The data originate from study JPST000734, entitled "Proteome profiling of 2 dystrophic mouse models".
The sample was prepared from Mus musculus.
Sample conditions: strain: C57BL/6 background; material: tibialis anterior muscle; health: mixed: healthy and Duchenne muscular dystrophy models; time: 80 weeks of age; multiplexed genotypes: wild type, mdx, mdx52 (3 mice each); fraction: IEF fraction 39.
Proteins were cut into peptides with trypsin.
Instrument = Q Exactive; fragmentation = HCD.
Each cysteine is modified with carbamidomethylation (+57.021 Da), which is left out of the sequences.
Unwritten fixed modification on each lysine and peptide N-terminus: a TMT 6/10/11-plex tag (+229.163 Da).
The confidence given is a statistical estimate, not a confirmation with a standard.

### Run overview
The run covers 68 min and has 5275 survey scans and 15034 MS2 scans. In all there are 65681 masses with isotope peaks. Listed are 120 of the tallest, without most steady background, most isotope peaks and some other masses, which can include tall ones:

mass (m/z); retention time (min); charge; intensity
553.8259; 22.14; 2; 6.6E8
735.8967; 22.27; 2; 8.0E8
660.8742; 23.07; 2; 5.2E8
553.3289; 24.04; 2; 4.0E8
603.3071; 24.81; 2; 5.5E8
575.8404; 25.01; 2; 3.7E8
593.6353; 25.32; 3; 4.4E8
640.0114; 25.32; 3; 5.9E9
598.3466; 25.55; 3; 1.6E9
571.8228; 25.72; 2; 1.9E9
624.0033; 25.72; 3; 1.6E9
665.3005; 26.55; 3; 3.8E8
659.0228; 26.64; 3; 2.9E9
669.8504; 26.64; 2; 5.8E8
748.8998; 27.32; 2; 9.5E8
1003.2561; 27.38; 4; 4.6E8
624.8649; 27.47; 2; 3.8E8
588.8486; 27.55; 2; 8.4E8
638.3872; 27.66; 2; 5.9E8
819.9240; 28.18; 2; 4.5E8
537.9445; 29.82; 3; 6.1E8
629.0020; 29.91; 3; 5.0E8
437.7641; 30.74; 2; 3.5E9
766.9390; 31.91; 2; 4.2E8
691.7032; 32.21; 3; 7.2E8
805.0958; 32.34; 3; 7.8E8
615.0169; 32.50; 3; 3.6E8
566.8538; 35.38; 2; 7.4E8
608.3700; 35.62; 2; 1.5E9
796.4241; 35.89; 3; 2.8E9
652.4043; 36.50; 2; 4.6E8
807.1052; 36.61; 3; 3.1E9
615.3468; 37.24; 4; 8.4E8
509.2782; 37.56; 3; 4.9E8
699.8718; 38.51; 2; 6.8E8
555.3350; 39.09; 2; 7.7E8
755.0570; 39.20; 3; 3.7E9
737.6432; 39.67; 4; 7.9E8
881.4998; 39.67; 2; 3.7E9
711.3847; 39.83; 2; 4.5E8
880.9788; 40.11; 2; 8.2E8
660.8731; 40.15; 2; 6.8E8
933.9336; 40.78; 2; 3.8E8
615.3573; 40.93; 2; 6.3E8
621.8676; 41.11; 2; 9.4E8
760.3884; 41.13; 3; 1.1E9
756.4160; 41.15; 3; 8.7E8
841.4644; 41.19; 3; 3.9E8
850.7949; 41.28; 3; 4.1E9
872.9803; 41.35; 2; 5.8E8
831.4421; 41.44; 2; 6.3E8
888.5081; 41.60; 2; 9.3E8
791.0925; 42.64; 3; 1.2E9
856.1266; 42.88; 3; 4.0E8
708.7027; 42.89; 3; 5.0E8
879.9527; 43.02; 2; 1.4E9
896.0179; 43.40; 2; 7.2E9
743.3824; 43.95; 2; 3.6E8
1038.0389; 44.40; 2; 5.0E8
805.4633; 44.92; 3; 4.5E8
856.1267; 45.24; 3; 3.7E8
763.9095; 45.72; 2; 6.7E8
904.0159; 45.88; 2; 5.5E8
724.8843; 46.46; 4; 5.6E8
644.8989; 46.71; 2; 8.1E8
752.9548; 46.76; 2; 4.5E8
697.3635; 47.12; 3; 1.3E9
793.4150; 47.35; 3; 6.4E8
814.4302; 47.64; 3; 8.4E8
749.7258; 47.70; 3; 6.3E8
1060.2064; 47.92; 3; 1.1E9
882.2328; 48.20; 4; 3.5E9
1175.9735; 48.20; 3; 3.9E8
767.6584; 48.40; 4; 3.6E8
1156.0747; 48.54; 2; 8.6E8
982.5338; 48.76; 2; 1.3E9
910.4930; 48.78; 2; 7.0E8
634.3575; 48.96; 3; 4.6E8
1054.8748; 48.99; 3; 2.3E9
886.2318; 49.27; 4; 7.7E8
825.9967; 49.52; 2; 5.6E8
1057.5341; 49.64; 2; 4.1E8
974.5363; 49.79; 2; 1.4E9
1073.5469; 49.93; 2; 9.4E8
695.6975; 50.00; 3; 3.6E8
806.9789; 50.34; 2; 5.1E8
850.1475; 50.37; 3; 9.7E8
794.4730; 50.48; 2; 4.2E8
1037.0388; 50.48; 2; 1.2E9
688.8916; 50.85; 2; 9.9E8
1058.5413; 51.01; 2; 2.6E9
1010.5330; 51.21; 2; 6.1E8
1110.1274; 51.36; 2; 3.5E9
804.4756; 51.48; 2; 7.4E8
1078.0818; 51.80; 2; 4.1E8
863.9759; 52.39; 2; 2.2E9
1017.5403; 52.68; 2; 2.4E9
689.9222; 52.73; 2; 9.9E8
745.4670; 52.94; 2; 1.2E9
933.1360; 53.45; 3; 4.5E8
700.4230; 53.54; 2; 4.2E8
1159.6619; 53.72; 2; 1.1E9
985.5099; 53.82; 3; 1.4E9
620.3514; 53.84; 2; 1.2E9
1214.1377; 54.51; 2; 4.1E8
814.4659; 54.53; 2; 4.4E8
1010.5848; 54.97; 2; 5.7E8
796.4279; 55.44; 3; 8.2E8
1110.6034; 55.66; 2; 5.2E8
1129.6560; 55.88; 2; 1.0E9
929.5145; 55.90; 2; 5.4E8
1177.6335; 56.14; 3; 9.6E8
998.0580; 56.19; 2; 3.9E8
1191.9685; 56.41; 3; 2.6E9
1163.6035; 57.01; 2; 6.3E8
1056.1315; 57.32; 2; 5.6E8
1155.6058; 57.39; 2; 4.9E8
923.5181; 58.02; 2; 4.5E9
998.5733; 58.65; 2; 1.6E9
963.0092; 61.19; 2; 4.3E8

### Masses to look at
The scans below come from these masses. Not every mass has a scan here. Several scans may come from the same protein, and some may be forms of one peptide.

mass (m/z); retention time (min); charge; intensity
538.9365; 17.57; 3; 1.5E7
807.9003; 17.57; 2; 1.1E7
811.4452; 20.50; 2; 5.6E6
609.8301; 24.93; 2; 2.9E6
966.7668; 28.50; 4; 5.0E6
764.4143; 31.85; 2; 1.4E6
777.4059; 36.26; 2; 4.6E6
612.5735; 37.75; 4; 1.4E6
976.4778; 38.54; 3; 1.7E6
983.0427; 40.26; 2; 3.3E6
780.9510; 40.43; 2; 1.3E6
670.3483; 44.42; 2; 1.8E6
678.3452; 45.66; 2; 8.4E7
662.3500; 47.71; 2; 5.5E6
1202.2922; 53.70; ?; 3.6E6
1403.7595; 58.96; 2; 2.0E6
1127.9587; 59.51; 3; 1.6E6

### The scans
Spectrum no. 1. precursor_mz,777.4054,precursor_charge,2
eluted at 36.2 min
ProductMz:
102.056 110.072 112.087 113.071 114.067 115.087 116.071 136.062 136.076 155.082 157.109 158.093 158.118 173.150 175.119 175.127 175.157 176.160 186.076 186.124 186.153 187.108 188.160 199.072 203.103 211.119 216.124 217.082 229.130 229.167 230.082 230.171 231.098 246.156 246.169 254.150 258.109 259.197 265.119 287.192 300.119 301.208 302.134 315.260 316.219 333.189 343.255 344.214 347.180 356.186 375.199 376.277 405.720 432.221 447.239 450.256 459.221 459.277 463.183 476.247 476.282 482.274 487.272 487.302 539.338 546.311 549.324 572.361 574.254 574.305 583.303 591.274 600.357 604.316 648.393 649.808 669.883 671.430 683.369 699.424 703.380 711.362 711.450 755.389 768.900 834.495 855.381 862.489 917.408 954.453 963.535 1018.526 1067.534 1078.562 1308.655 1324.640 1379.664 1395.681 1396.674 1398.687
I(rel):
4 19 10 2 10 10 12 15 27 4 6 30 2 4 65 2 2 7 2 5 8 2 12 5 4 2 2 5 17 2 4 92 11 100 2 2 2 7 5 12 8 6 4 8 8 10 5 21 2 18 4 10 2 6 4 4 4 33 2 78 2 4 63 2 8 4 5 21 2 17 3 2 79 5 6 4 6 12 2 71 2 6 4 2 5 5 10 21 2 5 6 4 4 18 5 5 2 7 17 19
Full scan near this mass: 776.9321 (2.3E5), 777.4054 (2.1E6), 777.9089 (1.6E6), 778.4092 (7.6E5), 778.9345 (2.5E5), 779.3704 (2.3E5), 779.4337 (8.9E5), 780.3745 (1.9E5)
Peak assignments:
- E immonium, 102.056
- R-17 immonium, 112.087
- Y immonium, 136.076
- y1-18, 157.109
- y1-17, 158.093
- y1, 175.119
- TD-18 internal, 199.072
- TE-28 internal, 203.103
- TD internal, 217.082
- y2-17, 229.130
- whole tag, 230.171
- TE internal, 231.098
- y2, 246.156
- a1, 259.197
- YT internal, 265.119
- b1, 287.192
- TEA internal, 302.134
- a2, 316.219
- b2, 344.214
- y3, 375.199
- y4-17, 459.221
- a3, 459.277
- y4, 476.247
- b3, 487.272
- a4, 572.361
- y5, 591.274
- b4, 600.357
- a5, 671.430
- b5, 699.424
- a6, 834.495
- y7, 855.381
- b6, 862.489
- y8, 954.453
- b7, 963.535
- y9, 1067.534
- b8, 1078.562
- b10, 1308.655
Best hit: GGE[Methyl]LVYTDTEAR (90%)

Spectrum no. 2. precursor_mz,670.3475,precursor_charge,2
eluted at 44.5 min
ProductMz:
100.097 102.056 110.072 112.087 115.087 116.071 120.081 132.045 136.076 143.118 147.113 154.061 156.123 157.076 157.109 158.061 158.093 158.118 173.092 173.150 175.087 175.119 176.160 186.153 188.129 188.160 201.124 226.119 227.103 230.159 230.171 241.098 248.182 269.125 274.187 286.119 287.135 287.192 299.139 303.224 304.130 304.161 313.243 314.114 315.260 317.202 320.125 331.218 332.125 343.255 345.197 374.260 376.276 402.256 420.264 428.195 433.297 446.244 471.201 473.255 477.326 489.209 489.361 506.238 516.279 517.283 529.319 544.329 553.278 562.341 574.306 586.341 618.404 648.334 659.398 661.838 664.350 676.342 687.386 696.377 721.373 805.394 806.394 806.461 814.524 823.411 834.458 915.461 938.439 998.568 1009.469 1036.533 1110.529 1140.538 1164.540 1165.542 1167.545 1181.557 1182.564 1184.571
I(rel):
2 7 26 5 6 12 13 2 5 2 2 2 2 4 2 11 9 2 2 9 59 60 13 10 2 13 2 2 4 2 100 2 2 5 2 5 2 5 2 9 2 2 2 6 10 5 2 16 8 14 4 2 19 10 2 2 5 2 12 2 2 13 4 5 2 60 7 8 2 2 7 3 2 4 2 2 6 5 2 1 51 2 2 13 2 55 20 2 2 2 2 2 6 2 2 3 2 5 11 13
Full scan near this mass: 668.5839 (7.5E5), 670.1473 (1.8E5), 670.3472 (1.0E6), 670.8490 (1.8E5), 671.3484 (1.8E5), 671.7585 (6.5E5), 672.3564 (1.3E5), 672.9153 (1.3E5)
Peak assignments:
- E immonium, 102.056
- R-17 immonium, 112.087
- F immonium, 120.081
- y1-18, 157.109
- y1-17, 158.093
- y1, 175.119
- whole tag, 230.171
- y2-17, 287.135
- a1, 303.224
- y2, 304.161
- DFG internal, 320.125
- b1, 331.218
- a2, 374.260
- b2, 402.256
- y3-17, 489.209
- y3, 506.238
- b3, 517.283
- precursor-17^2, 661.838
- b4, 664.350
- y5, 676.342
- b5, 721.373
- y6-18, 805.394
- y6-18 iso1, 806.394
- a6, 806.461
- y6, 823.411
- b6, 834.458
- y7, 938.439
- y8, 1009.469
- b7, 1036.533
Best hit: TADFGIW[Oxidation]ER (90%)

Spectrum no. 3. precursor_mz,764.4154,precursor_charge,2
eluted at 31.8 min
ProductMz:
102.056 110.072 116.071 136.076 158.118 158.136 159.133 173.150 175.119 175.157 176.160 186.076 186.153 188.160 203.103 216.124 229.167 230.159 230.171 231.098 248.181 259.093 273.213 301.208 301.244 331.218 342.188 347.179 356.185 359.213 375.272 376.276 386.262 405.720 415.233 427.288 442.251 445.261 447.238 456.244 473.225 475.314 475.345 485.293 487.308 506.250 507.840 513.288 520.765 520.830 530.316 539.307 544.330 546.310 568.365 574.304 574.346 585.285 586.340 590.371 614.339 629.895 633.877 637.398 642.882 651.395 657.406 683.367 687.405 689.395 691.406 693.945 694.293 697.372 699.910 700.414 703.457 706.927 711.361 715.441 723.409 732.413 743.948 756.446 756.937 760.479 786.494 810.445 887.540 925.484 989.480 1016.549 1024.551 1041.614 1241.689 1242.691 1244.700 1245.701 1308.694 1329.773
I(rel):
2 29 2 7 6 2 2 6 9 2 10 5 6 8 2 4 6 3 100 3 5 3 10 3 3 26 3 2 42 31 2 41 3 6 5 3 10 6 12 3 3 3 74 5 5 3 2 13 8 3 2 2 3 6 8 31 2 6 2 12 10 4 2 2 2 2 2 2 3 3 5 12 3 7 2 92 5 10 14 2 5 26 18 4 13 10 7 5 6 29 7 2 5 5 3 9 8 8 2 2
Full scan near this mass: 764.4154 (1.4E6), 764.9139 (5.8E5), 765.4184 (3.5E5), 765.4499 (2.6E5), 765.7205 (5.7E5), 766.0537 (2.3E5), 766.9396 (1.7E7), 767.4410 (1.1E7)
Peak assignments:
- E immonium, 102.056
- whole tag, 230.171
- a1, 331.218
- b1, 359.213
- y1, 376.276
- b2-64, 442.251
- y2, 475.345
- b2, 506.250
- b3-64, 513.288
- y3, 590.371
- b4-64, 614.339
- y4, 703.457
- precursor-64^2, 732.413
- y5-64, 786.494
- y6-64, 887.540
- b7-64, 989.480
Best hit: EM[Oxidation]ATM[Oxidation]IDVK (55%) or anything else (45%)

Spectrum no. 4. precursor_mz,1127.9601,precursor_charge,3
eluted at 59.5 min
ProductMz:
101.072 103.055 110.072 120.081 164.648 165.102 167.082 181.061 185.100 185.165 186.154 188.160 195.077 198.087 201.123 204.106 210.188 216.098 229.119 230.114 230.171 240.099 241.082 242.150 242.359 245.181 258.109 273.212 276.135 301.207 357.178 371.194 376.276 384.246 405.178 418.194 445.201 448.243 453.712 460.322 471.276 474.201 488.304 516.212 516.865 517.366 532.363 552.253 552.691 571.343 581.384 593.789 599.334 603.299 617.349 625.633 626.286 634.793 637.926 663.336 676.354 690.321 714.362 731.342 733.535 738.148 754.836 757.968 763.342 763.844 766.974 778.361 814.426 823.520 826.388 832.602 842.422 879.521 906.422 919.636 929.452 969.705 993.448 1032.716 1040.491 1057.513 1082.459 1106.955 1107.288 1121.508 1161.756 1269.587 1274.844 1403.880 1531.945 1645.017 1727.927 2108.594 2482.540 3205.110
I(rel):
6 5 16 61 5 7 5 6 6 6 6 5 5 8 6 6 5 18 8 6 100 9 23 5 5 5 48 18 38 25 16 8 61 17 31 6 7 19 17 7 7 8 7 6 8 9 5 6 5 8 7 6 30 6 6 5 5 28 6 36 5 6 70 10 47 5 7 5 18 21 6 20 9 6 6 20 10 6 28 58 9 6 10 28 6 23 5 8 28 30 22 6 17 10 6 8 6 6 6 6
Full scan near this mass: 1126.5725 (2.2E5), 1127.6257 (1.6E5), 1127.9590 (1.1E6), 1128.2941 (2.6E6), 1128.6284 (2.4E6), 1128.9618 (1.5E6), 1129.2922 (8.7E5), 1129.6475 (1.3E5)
Peak assignments:
- Q immonium, 101.072
- F immonium, 120.081
- GAS-18 internal, 198.087
- GAS internal, 216.098
- whole tag, 230.171
- a1, 273.212
- b1, 301.207
- QEV internal, 357.178
- LQE internal, 371.194
- y1, 376.276
- b2-64, 384.246
- FQE internal, 405.178
- b2, 448.243
- y4^2, 460.322
- b3-64, 471.276
- y5^2, 516.865
- y5^2 iso1, 517.366
- y6^2, 581.384
- b4-64, 599.334
- y7^2, 637.926
- b4, 663.336
- b5-64, 714.362
- y2, 733.535
- y9-17^2, 757.968
- b5, 778.361
- y3, 832.602
- b7-64, 842.422
- b7, 906.422
- y4, 919.636
- b8-64, 929.452
- b8, 993.448
- y5, 1032.716
- b9-64, 1057.513
- b9, 1121.508
- y6, 1161.756
- y7, 1274.844
- y8, 1403.880
- y9, 1531.945
- y10, 1645.017
Best hit: AM[Oxidation]SQDGASQFQEVILQELELSVKK (99%)

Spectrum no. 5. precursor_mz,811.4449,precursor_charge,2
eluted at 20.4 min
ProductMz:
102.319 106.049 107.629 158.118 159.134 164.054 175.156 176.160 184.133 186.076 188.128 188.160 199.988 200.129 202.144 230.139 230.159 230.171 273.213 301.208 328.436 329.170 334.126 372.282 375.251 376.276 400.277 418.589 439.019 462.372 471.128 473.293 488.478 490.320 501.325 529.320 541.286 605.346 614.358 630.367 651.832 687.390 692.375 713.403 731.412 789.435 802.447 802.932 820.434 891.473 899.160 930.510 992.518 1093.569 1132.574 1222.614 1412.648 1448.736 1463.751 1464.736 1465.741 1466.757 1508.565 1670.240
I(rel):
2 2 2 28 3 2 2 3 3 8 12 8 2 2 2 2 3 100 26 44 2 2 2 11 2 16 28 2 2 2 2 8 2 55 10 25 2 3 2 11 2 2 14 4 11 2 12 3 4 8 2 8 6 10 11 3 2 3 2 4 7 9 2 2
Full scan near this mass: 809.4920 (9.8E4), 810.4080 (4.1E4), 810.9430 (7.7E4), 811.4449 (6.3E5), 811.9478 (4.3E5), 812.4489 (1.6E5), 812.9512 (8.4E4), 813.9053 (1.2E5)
Peak assignments:
- whole tag, 230.171
- a1, 273.213
- b1, 301.208
- a2, 372.282
- y1, 376.276
- b2, 400.277
- y2-17, 473.293
- y2, 490.320
- a3, 501.325
- b3, 529.320
- y3, 605.346
- b4, 630.367
- y4, 692.375
- b5-18, 713.403
- b5, 731.412
- b6, 802.447
- precursor-17^2, 802.932
- y5, 820.434
- y6, 891.473
- b7, 930.510
- y7, 992.518
- y8, 1093.569
- b9, 1132.574
- y9, 1222.614
Best hit: AVETTAQSDNK (99%)

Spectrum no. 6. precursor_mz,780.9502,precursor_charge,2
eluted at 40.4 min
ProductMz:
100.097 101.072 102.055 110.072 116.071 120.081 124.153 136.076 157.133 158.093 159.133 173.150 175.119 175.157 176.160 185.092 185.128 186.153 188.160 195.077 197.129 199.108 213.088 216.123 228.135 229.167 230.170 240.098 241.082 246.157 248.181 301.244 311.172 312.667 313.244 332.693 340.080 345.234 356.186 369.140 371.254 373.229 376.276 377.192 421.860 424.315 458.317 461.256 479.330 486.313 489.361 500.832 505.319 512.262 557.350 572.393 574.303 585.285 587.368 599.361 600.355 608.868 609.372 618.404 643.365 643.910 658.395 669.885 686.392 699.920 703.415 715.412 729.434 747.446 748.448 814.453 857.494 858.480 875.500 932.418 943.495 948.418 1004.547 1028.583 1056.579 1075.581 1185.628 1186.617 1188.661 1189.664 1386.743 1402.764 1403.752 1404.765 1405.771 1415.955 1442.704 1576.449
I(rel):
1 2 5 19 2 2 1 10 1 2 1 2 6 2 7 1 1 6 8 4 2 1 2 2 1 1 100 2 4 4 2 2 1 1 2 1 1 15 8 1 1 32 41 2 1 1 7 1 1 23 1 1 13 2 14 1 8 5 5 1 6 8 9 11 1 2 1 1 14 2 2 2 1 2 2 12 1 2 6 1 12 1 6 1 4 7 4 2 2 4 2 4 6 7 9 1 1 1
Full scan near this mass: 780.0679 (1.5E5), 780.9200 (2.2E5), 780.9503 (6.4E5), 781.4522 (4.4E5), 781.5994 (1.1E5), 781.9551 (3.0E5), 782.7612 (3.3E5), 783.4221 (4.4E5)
Peak assignments:
- Q immonium, 101.072
- E immonium, 102.055
- LA-28 internal, 157.133
- LA internal, 185.128
- whole tag, 230.170
- a1, 345.234
- b1, 373.229
- y1, 376.276
- a2, 458.317
- b2, 486.313
- y2, 505.319
- b3, 557.350
- y3, 618.404
- a4, 658.395
- b4, 686.392
- y4-18, 729.434
- y4, 747.446
- b5, 814.453
- y5-18, 857.494
- y5-17, 858.480
- y5, 875.500
- b6, 943.495
- y6, 1004.547
- a7, 1028.583
- b7, 1056.579
- y7, 1075.581
- b8, 1185.628
- y8, 1188.661
Best hit: E[Methyl]LAEQELEK (90%)

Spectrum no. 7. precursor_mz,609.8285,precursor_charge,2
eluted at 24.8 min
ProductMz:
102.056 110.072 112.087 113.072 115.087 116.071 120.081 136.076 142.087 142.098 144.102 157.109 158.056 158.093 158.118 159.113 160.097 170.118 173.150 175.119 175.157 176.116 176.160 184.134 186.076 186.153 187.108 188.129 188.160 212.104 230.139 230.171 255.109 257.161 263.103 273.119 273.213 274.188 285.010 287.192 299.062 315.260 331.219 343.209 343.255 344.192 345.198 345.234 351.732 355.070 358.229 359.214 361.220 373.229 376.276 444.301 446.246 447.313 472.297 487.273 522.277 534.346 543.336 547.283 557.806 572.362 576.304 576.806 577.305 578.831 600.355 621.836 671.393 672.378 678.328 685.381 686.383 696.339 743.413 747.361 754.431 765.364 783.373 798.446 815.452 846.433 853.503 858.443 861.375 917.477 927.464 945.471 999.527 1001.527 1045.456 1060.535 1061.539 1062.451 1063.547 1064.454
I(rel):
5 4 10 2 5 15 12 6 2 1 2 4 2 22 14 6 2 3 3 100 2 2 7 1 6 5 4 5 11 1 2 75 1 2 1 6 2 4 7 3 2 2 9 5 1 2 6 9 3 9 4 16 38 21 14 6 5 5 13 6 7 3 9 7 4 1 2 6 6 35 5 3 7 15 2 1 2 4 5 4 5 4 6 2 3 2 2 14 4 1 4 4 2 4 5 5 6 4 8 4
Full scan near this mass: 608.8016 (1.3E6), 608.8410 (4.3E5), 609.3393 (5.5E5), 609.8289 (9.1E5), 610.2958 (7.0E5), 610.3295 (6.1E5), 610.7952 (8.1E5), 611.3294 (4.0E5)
Peak assignments:
- E immonium, 102.056
- R-17 immonium, 112.087
- y1-18, 157.109
- y1-17, 158.093
- y1, 175.119
- whole tag, 230.171
- y2-17, 257.161
- y2, 274.188
- y3-18, 343.209
- y3-17, 344.192
- a1, 345.234
- y3, 361.220
- b1, 373.229
- a2, 444.301
- b2, 472.297
- b3, 543.336
- y5, 547.283
- b4, 672.378
- b5, 743.413
- y7, 747.361
- y8, 846.433
- b6, 858.443
- a7, 917.477
- b7-18, 927.464
- b7, 945.471
Best hit: E[Methyl]VAEADSVR (90%)

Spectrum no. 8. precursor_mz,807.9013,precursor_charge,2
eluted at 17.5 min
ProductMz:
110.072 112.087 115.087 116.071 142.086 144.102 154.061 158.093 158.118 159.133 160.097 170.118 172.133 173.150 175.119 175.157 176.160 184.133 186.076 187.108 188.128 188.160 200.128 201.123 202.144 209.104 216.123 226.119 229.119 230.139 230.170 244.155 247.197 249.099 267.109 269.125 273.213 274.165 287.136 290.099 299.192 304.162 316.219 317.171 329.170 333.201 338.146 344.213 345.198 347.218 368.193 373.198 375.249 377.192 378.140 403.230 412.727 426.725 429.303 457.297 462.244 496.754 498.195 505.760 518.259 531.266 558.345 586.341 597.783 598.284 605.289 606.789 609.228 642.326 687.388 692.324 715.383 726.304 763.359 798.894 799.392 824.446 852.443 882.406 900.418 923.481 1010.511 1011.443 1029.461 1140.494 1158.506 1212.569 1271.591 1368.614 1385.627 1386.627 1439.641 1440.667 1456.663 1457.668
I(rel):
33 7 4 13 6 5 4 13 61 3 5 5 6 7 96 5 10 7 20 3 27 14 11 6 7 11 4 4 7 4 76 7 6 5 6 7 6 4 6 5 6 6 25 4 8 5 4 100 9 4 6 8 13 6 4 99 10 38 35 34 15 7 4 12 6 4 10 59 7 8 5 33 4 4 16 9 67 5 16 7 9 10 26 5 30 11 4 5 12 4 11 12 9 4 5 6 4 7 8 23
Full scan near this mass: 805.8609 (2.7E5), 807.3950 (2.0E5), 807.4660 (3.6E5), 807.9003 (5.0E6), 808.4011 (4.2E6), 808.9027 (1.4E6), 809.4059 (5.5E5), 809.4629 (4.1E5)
Peak assignments:
- H immonium, 110.072
- R-17 immonium, 112.087
- y1-17, 158.093
- y1, 175.119
- VE-28 internal, 201.123
- HA internal, 209.104
- VE internal, 229.119
- whole tag, 230.170
- EH-18 internal, 249.099
- EH internal, 267.109
- y2-17, 287.136
- SSD internal, 290.099
- y2, 304.162
- a1, 316.219
- EHA internal, 338.146
- b1, 344.213
- y3, 403.230
- a2, 429.303
- b2, 457.297
- b6^2, 462.244
- b7-18^2, 496.754
- b7^2, 505.760
- y4, 518.259
- a3, 558.345
- b3, 586.341
- b9-18^2, 597.783
- b9-18^2 iso1, 598.284
- y5, 605.289
- b9^2, 606.789
- a4, 687.388
- y6, 692.324
- b4, 715.383
- y7, 763.359
- precursor-18^2, 798.894
- precursor-17^2, 799.392
- a5, 824.446
- b5, 852.443
- y8-18, 882.406
- y8, 900.418
- b6, 923.481
- b7, 1010.511
- y9-18, 1011.443
- y9, 1029.461
- y10-18, 1140.494
- y10, 1158.506
- b9, 1212.569
- y11, 1271.591
Best hit: NIEEHASSDVER (99%)

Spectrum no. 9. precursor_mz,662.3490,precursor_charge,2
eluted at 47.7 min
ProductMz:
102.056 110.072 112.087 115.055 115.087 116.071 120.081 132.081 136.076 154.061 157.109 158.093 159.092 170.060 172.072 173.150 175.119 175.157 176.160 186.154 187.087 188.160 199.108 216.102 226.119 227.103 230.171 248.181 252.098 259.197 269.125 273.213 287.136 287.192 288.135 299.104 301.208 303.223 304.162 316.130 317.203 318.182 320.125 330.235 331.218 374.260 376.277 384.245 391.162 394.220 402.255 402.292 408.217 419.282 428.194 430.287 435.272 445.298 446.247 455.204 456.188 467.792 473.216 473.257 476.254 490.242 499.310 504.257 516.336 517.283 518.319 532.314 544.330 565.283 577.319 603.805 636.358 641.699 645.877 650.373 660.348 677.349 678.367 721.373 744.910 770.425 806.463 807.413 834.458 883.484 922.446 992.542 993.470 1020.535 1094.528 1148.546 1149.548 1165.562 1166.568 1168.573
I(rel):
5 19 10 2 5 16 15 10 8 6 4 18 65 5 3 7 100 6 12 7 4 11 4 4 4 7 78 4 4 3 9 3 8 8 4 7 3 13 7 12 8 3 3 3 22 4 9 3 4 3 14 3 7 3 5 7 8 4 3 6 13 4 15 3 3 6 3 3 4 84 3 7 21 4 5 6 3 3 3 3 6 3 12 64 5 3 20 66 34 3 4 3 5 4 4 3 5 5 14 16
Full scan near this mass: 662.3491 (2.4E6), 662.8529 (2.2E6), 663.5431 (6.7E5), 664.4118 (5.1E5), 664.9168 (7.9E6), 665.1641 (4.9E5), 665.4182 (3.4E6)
Compared with scan 2, this peptide measures about 16.00 Da lighter. Shared peaks include scan 2's b1, b2, b3, b5, b6, y1 and y2. Moved by the same mass: that scan's b7 to 1020.535, y3 to 490.242, y5 to 660.348, y6 to 807.413, y7 to 922.446.
Peak assignments:
- E immonium, 102.056
- R-17 immonium, 112.087
- F immonium, 120.081
- y1-18, 157.109
- y1-17, 158.093
- W immonium, 159.092
- y1, 175.119
- whole tag, 230.171
- y2-17, 287.136
- WE-28 internal, 288.135
- a1, 303.223
- y2, 304.162
- WE internal, 316.130
- FGI internal, 318.182
- DFG internal, 320.125
- b1, 331.218
- a2, 374.260
- b2-18, 384.245
- ADFG internal, 391.162
- b2, 402.255
- y3-17, 473.216
- y3, 490.242
- b3, 517.283
- y5, 660.348
- b5, 721.373
- a6, 806.463
- y6, 807.413
- b6, 834.458
- y7, 922.446
- a7, 992.542
- b7, 1020.535
Best hit: TADFGIWER (99%)

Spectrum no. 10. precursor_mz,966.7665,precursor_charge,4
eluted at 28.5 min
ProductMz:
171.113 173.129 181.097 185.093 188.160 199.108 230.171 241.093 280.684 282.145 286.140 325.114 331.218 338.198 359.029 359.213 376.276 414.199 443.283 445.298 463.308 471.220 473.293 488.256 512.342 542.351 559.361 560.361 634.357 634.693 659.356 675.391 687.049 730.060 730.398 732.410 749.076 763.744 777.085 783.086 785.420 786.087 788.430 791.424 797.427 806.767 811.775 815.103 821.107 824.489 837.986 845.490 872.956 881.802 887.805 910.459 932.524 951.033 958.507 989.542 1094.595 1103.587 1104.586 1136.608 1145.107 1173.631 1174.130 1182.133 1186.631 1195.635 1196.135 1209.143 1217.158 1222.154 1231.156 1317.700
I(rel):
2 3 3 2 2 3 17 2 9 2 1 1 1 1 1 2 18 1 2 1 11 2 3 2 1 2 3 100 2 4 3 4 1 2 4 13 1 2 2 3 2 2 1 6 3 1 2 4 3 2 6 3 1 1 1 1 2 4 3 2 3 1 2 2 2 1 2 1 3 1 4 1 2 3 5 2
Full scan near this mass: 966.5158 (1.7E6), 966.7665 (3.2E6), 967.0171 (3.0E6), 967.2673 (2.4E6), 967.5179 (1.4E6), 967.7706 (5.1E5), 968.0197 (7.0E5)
Peak assignments:
- LG internal, 171.113
- PT-18 internal, 181.097
- PS internal, 185.093
- PT internal, 199.108
- whole tag, 230.171
- y3^2, 280.684
- LGD internal, 286.140
- a1, 331.218
- y4^2, 338.198
- b1, 359.213
- y1, 376.276
- PTTN internal, 414.199
- y2-18, 445.298
- y2, 463.308
- PTTNG internal, 471.220
- b2, 488.256
- y3-18, 542.351
- y3, 560.361
- b10^3, 634.357
- b10^3 iso1, 634.693
- b7^2, 659.356
- y4, 675.391
- b12^3, 687.049
- b13^3, 730.060
- b13^3 iso1, 730.398
- y5, 732.410
- b14^3, 763.744
- b15^3, 797.427
- b16^3, 821.107
- b8^2, 837.986
- y6, 845.490
- y7, 932.524
- b10^2, 951.033
- y8, 989.542
- b13^2, 1094.595
- y9, 1103.587
- y9 iso1, 1104.586
- b14-17^2, 1136.608
- b14^2, 1145.107
- y10-18, 1186.631
- b15^2, 1195.635
- b15^2 iso1, 1196.135
- b16-18^2, 1222.154
- b16^2, 1231.156
- b7, 1317.700
Best hit: EENKTQEKPEGTETTAPTTNGSLGDPSK selected as M+1 (95%)

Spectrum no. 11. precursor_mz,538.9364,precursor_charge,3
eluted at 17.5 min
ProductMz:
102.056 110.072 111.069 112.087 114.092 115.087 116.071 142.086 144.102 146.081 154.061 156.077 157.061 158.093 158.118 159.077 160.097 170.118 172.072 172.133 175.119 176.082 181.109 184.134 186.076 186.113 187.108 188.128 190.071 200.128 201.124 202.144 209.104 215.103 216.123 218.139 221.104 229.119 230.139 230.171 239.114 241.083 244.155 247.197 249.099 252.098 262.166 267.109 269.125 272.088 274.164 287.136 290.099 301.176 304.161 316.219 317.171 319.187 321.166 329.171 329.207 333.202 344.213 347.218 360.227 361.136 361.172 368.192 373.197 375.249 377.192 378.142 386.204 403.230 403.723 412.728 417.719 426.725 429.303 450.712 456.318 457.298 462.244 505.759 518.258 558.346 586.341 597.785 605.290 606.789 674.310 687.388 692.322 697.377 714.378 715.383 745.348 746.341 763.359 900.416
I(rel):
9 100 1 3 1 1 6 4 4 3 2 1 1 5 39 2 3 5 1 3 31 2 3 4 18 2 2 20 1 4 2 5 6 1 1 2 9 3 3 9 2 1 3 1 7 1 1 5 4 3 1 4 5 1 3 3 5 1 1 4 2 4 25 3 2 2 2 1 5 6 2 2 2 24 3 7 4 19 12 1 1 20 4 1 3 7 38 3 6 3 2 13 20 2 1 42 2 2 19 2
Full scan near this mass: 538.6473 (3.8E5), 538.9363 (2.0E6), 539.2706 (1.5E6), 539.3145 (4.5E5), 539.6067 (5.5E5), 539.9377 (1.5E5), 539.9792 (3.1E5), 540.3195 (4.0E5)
Same neutral mass as scan 8, at another charge and at about the same time. Recurring here: scan 8's y1, y2, y3, y4, y5, y6, y7 and y8.
Peak assignments:
- E immonium, 102.056
- H immonium, 110.072
- R-17 immonium, 112.087
- y1-17, 158.093
- AS internal, 159.077
- y1, 175.119
- HA-28 internal, 181.109
- DV-28 internal, 187.108
- VE-28 internal, 201.124
- HA internal, 209.104
- DV internal, 215.103
- VE internal, 229.119
- whole tag, 230.171
- EH-28 internal, 239.114
- EH-18 internal, 249.099
- EH internal, 267.109
- SSD-18 internal, 272.088
- y2-17, 287.136
- SSD internal, 290.099
- y2, 304.161
- a1, 316.219
- b1, 344.213
- ASSD internal, 361.136
- y3-17, 386.204
- y3, 403.230
- b5-18^2, 417.719
- b5^2, 426.725
- a2, 429.303
- y8^2, 450.712
- b2, 457.298
- b6^2, 462.244
- b7^2, 505.759
- y4, 518.258
- a3, 558.346
- b3, 586.341
- b9-18^2, 597.785
- y5, 605.290
- b9^2, 606.789
- y6-18, 674.310
- a4, 687.388
- y6, 692.322
- b4-18, 697.377
- b4, 715.383
- y7-18, 745.348
- y7, 763.359
- y8, 900.416
Best hit: NIEEHASSDVER (99%)

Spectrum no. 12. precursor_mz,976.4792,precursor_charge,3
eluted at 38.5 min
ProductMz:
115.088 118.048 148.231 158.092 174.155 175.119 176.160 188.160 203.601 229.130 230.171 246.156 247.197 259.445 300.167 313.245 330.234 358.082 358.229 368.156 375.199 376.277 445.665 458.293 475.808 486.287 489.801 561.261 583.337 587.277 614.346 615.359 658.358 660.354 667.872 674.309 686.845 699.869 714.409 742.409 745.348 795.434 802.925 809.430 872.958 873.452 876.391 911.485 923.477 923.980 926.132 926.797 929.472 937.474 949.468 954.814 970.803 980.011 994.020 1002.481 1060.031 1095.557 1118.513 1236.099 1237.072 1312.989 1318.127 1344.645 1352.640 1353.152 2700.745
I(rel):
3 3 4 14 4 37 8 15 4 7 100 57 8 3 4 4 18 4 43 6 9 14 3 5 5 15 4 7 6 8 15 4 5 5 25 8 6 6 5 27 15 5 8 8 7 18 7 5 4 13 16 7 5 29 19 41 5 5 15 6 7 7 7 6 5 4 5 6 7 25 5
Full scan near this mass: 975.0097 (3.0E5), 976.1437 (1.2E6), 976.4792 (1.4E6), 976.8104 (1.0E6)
Peak assignments:
- y1-17, 158.092
- y1, 175.119
- y2-17, 229.130
- whole tag, 230.171
- y2, 246.156
- a1, 330.234
- b1, 358.229
- y3, 375.199
- a2, 458.293
- b2, 486.287
- b3, 614.346
- a4, 714.409
- b4, 742.409
- b10^2, 872.958
- b5, 873.452
- y8-64, 876.391
- b11^2, 937.474
- precursor-64^3, 954.814
- b12^2, 994.020
- b6, 1002.481
- y10-64, 1118.513
Best hit: QQQQMEQEKQELM[Oxidation]ASMEEAR selected as M+1 (75%) or QQQQMEQEKQELMASM[Oxidation]EEAR selected as M+1 (25%)
The fragments leave the site open.

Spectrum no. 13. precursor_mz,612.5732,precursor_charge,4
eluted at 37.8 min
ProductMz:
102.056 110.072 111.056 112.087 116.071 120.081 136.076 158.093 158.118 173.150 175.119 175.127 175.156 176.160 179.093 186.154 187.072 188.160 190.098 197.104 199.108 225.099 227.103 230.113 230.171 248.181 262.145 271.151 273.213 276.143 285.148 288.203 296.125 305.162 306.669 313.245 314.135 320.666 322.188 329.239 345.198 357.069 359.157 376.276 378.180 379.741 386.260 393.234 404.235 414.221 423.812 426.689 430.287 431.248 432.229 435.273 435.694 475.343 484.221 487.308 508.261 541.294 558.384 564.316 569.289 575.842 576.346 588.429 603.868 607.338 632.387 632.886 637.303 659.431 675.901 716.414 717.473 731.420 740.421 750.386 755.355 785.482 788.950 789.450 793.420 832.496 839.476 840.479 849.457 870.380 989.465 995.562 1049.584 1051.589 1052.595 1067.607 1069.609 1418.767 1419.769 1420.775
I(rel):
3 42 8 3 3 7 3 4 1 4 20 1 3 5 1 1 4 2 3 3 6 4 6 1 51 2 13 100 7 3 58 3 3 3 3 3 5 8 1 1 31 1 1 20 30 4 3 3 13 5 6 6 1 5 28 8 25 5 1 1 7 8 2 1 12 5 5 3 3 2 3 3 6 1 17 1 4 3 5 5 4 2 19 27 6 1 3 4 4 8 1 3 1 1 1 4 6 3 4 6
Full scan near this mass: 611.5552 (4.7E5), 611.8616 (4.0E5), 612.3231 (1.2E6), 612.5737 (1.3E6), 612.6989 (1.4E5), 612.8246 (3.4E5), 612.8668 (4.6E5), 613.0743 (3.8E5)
Peak assignments:
- E immonium, 102.056
- H immonium, 110.072
- R-17 immonium, 112.087
- F immonium, 120.081
- y1-17, 158.093
- y1, 175.119
- AD internal, 187.072
- SH-28 internal, 197.104
- PE-28 internal, 199.108
- SH internal, 225.099
- PE internal, 227.103
- TQ internal, 230.113
- whole tag, 230.171
- b3-18^2, 276.143
- b3^2, 285.148
- PES-18 internal, 296.125
- y2-17, 305.162
- PES internal, 314.135
- b4^2, 320.666
- y2, 322.188
- b1, 345.198
- TQE internal, 359.157
- b5^2, 378.180
- a2, 404.235
- b2-18, 414.221
- b6-18^2, 426.689
- b2, 432.229
- y3, 435.273
- b6^2, 435.694
- b7^2, 484.221
- a3, 541.294
- SIK internal, 558.384
- y4, 564.316
- b3, 569.289
- y7^2, 575.842
- y7^2 iso1, 576.346
- y8^2, 632.387
- y8^2 iso1, 632.886
- SIKT internal, 659.431
- y9^2, 675.901
- KTQE internal, 716.414
- y10-18^2, 731.420
- y10^2, 740.421
- b5, 755.355
- y11^2, 788.950
- y11^2 iso1, 789.450
- y6, 793.420
- b6, 870.380
Best hit: DSHADDPESIKTQELFR selected as M+1 (99%)

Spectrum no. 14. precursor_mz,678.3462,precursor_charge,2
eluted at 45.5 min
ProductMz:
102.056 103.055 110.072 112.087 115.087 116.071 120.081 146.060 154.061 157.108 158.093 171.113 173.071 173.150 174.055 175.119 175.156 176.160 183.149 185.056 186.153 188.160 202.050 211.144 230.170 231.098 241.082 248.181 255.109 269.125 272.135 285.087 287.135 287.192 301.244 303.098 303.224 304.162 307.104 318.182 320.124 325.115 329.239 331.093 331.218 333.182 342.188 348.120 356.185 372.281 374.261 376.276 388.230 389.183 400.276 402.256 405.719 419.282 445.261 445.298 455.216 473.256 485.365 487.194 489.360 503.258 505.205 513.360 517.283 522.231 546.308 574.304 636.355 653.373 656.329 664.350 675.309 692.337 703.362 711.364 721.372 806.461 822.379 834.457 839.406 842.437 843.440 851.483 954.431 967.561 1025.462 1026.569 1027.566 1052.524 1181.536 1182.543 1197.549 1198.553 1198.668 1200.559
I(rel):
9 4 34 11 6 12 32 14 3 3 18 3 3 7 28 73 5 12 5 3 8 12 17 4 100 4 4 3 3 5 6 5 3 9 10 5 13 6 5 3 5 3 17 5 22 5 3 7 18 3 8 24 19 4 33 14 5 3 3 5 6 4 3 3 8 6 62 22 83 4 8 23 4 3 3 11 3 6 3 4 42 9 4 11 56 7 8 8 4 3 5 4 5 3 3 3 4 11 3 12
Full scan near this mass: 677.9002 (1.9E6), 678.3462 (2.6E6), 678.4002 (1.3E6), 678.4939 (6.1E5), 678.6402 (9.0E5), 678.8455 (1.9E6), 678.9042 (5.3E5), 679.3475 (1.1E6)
Relative to scan 9, this peptide measures about 31.99 Da heavier. The peaks in common include scan 9's b1, b2, b3, b5, b6, y1 and y2. Moved by the same mass: that scan's b7 to 1052.524, y3 to 522.231, y5 to 692.337, y6 to 839.406, y7 to 954.431.
Peak assignments:
- E immonium, 102.056
- R-17 immonium, 112.087
- F immonium, 120.081
- y1-18, 157.108
- y1-17, 158.093
- GI internal, 171.113
- y1, 175.119
- whole tag, 230.170
- y2-17, 287.135
- a1, 303.224
- y2, 304.162
- FGI internal, 318.182
- DFG internal, 320.124
- b1, 331.218
- W[Dioxidation]E internal, 348.120
- a2, 374.261
- GIW[Dioxidation] internal, 389.183
- b2, 402.256
- y3-17, 505.205
- b3, 517.283
- y3, 522.231
- a4, 636.355
- b4, 664.350
- y5-17, 675.309
- y5, 692.337
- b5-18, 703.362
- b5, 721.372
- a6, 806.461
- y6-17, 822.379
- b6, 834.457
- y6, 839.406
- y7, 954.431
- y8, 1025.462
- b7, 1052.524
Best hit: TADFGIW[Dioxidation]ER (90%)

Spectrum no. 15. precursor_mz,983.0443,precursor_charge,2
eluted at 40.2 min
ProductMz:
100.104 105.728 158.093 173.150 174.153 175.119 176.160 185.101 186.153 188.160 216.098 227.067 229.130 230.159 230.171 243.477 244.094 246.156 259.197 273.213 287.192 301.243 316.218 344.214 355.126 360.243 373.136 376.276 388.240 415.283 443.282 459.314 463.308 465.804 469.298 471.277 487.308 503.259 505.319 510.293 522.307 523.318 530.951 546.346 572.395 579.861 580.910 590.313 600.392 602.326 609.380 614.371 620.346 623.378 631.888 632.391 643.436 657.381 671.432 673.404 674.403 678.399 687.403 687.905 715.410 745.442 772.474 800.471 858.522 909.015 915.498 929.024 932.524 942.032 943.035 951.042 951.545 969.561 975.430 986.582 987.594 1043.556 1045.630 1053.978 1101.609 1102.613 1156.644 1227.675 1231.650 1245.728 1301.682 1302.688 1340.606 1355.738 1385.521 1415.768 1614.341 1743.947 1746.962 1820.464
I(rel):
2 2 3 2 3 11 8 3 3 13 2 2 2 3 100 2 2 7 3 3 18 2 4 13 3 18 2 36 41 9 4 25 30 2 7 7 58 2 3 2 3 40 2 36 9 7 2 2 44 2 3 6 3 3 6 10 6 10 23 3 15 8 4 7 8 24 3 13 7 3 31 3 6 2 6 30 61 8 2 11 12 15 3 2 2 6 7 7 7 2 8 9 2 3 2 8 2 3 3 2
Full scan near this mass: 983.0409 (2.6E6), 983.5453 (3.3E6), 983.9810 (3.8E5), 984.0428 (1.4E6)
Peak assignments:
- whole tag, 230.171
- a1, 259.197
- b1, 287.192
- EDQ-18 internal, 355.126
- a2, 360.243
- EDQ internal, 373.136
- y1, 376.276
- b2, 388.240
- a3, 459.314
- y2, 463.308
- b3-18, 469.298
- b3, 487.308
- y3-64, 546.346
- a4, 572.395
- b4, 600.392
- a5, 643.436
- b5, 671.432
- y4-64, 674.403
- y5-64, 745.442
- a6, 772.474
- b6, 800.471
- y6-64, 858.522
- b7, 915.498
- precursor-64^2, 951.042
- precursor-64^2 iso1, 951.545
- y7-64, 986.582
- y7-64 iso1, 987.594
- b8, 1043.556
- y8-64, 1101.609
- b9, 1156.644
- b10, 1227.675
- b11, 1355.738
Best hit: GTVLAEDQLAQM[Oxidation]SK (99%)

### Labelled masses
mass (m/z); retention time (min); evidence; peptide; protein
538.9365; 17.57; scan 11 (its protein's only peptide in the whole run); NIEEHASSDVER; Rab8b (rests on one peptide)
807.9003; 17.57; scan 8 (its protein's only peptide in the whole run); NIEEHASSDVER; Rab8b (rests on one peptide)
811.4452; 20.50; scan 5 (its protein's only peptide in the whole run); AVETTAQSDNK; Atp6v1a (rests on one peptide)
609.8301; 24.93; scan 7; E[Methyl]VAEADSVR; Plec
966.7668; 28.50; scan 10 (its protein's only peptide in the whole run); EENKTQEKPEGTETTAPTTNGSLGDPSK selected as M+1; Lmcd1 (rests on one peptide)
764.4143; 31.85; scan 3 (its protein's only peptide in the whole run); EM[Oxidation]ATM[Oxidation]IDVK (uncertain); Cdh5, if the peptide is right (rests on one peptide)
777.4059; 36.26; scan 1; GGE[Methyl]LVYTDTEAR; Plec
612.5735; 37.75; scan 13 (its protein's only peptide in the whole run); DSHADDPESIKTQELFR selected as M+1; Eif4g3 (rests on one peptide)
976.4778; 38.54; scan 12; QQQQMEQEKQELM[Oxidation]ASMEEAR selected as M+1 (site uncertain); Plec
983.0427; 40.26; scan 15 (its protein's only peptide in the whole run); GTVLAEDQLAQM[Oxidation]SK; Snf8 (rests on one peptide)
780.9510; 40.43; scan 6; E[Methyl]LAEQELEK; Plec
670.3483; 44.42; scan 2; TADFGIW[Oxidation]ER; Phka1
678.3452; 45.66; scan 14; TADFGIW[Dioxidation]ER; Phka1
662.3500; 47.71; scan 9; TADFGIWER; Phka1
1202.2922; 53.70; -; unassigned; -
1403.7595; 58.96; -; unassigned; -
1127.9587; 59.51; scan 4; AM[Oxidation]SQDGASQFQEVILQELELSVKK; Ugp2

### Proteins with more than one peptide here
- Scans 1, 6, 7 and 12: 4 peptides of Plectin (Plec, Q9QXS1). These scans cover residues 1833-1841, 2682-2701, 3035-3046 and 3153-3161 of its 4691 residues.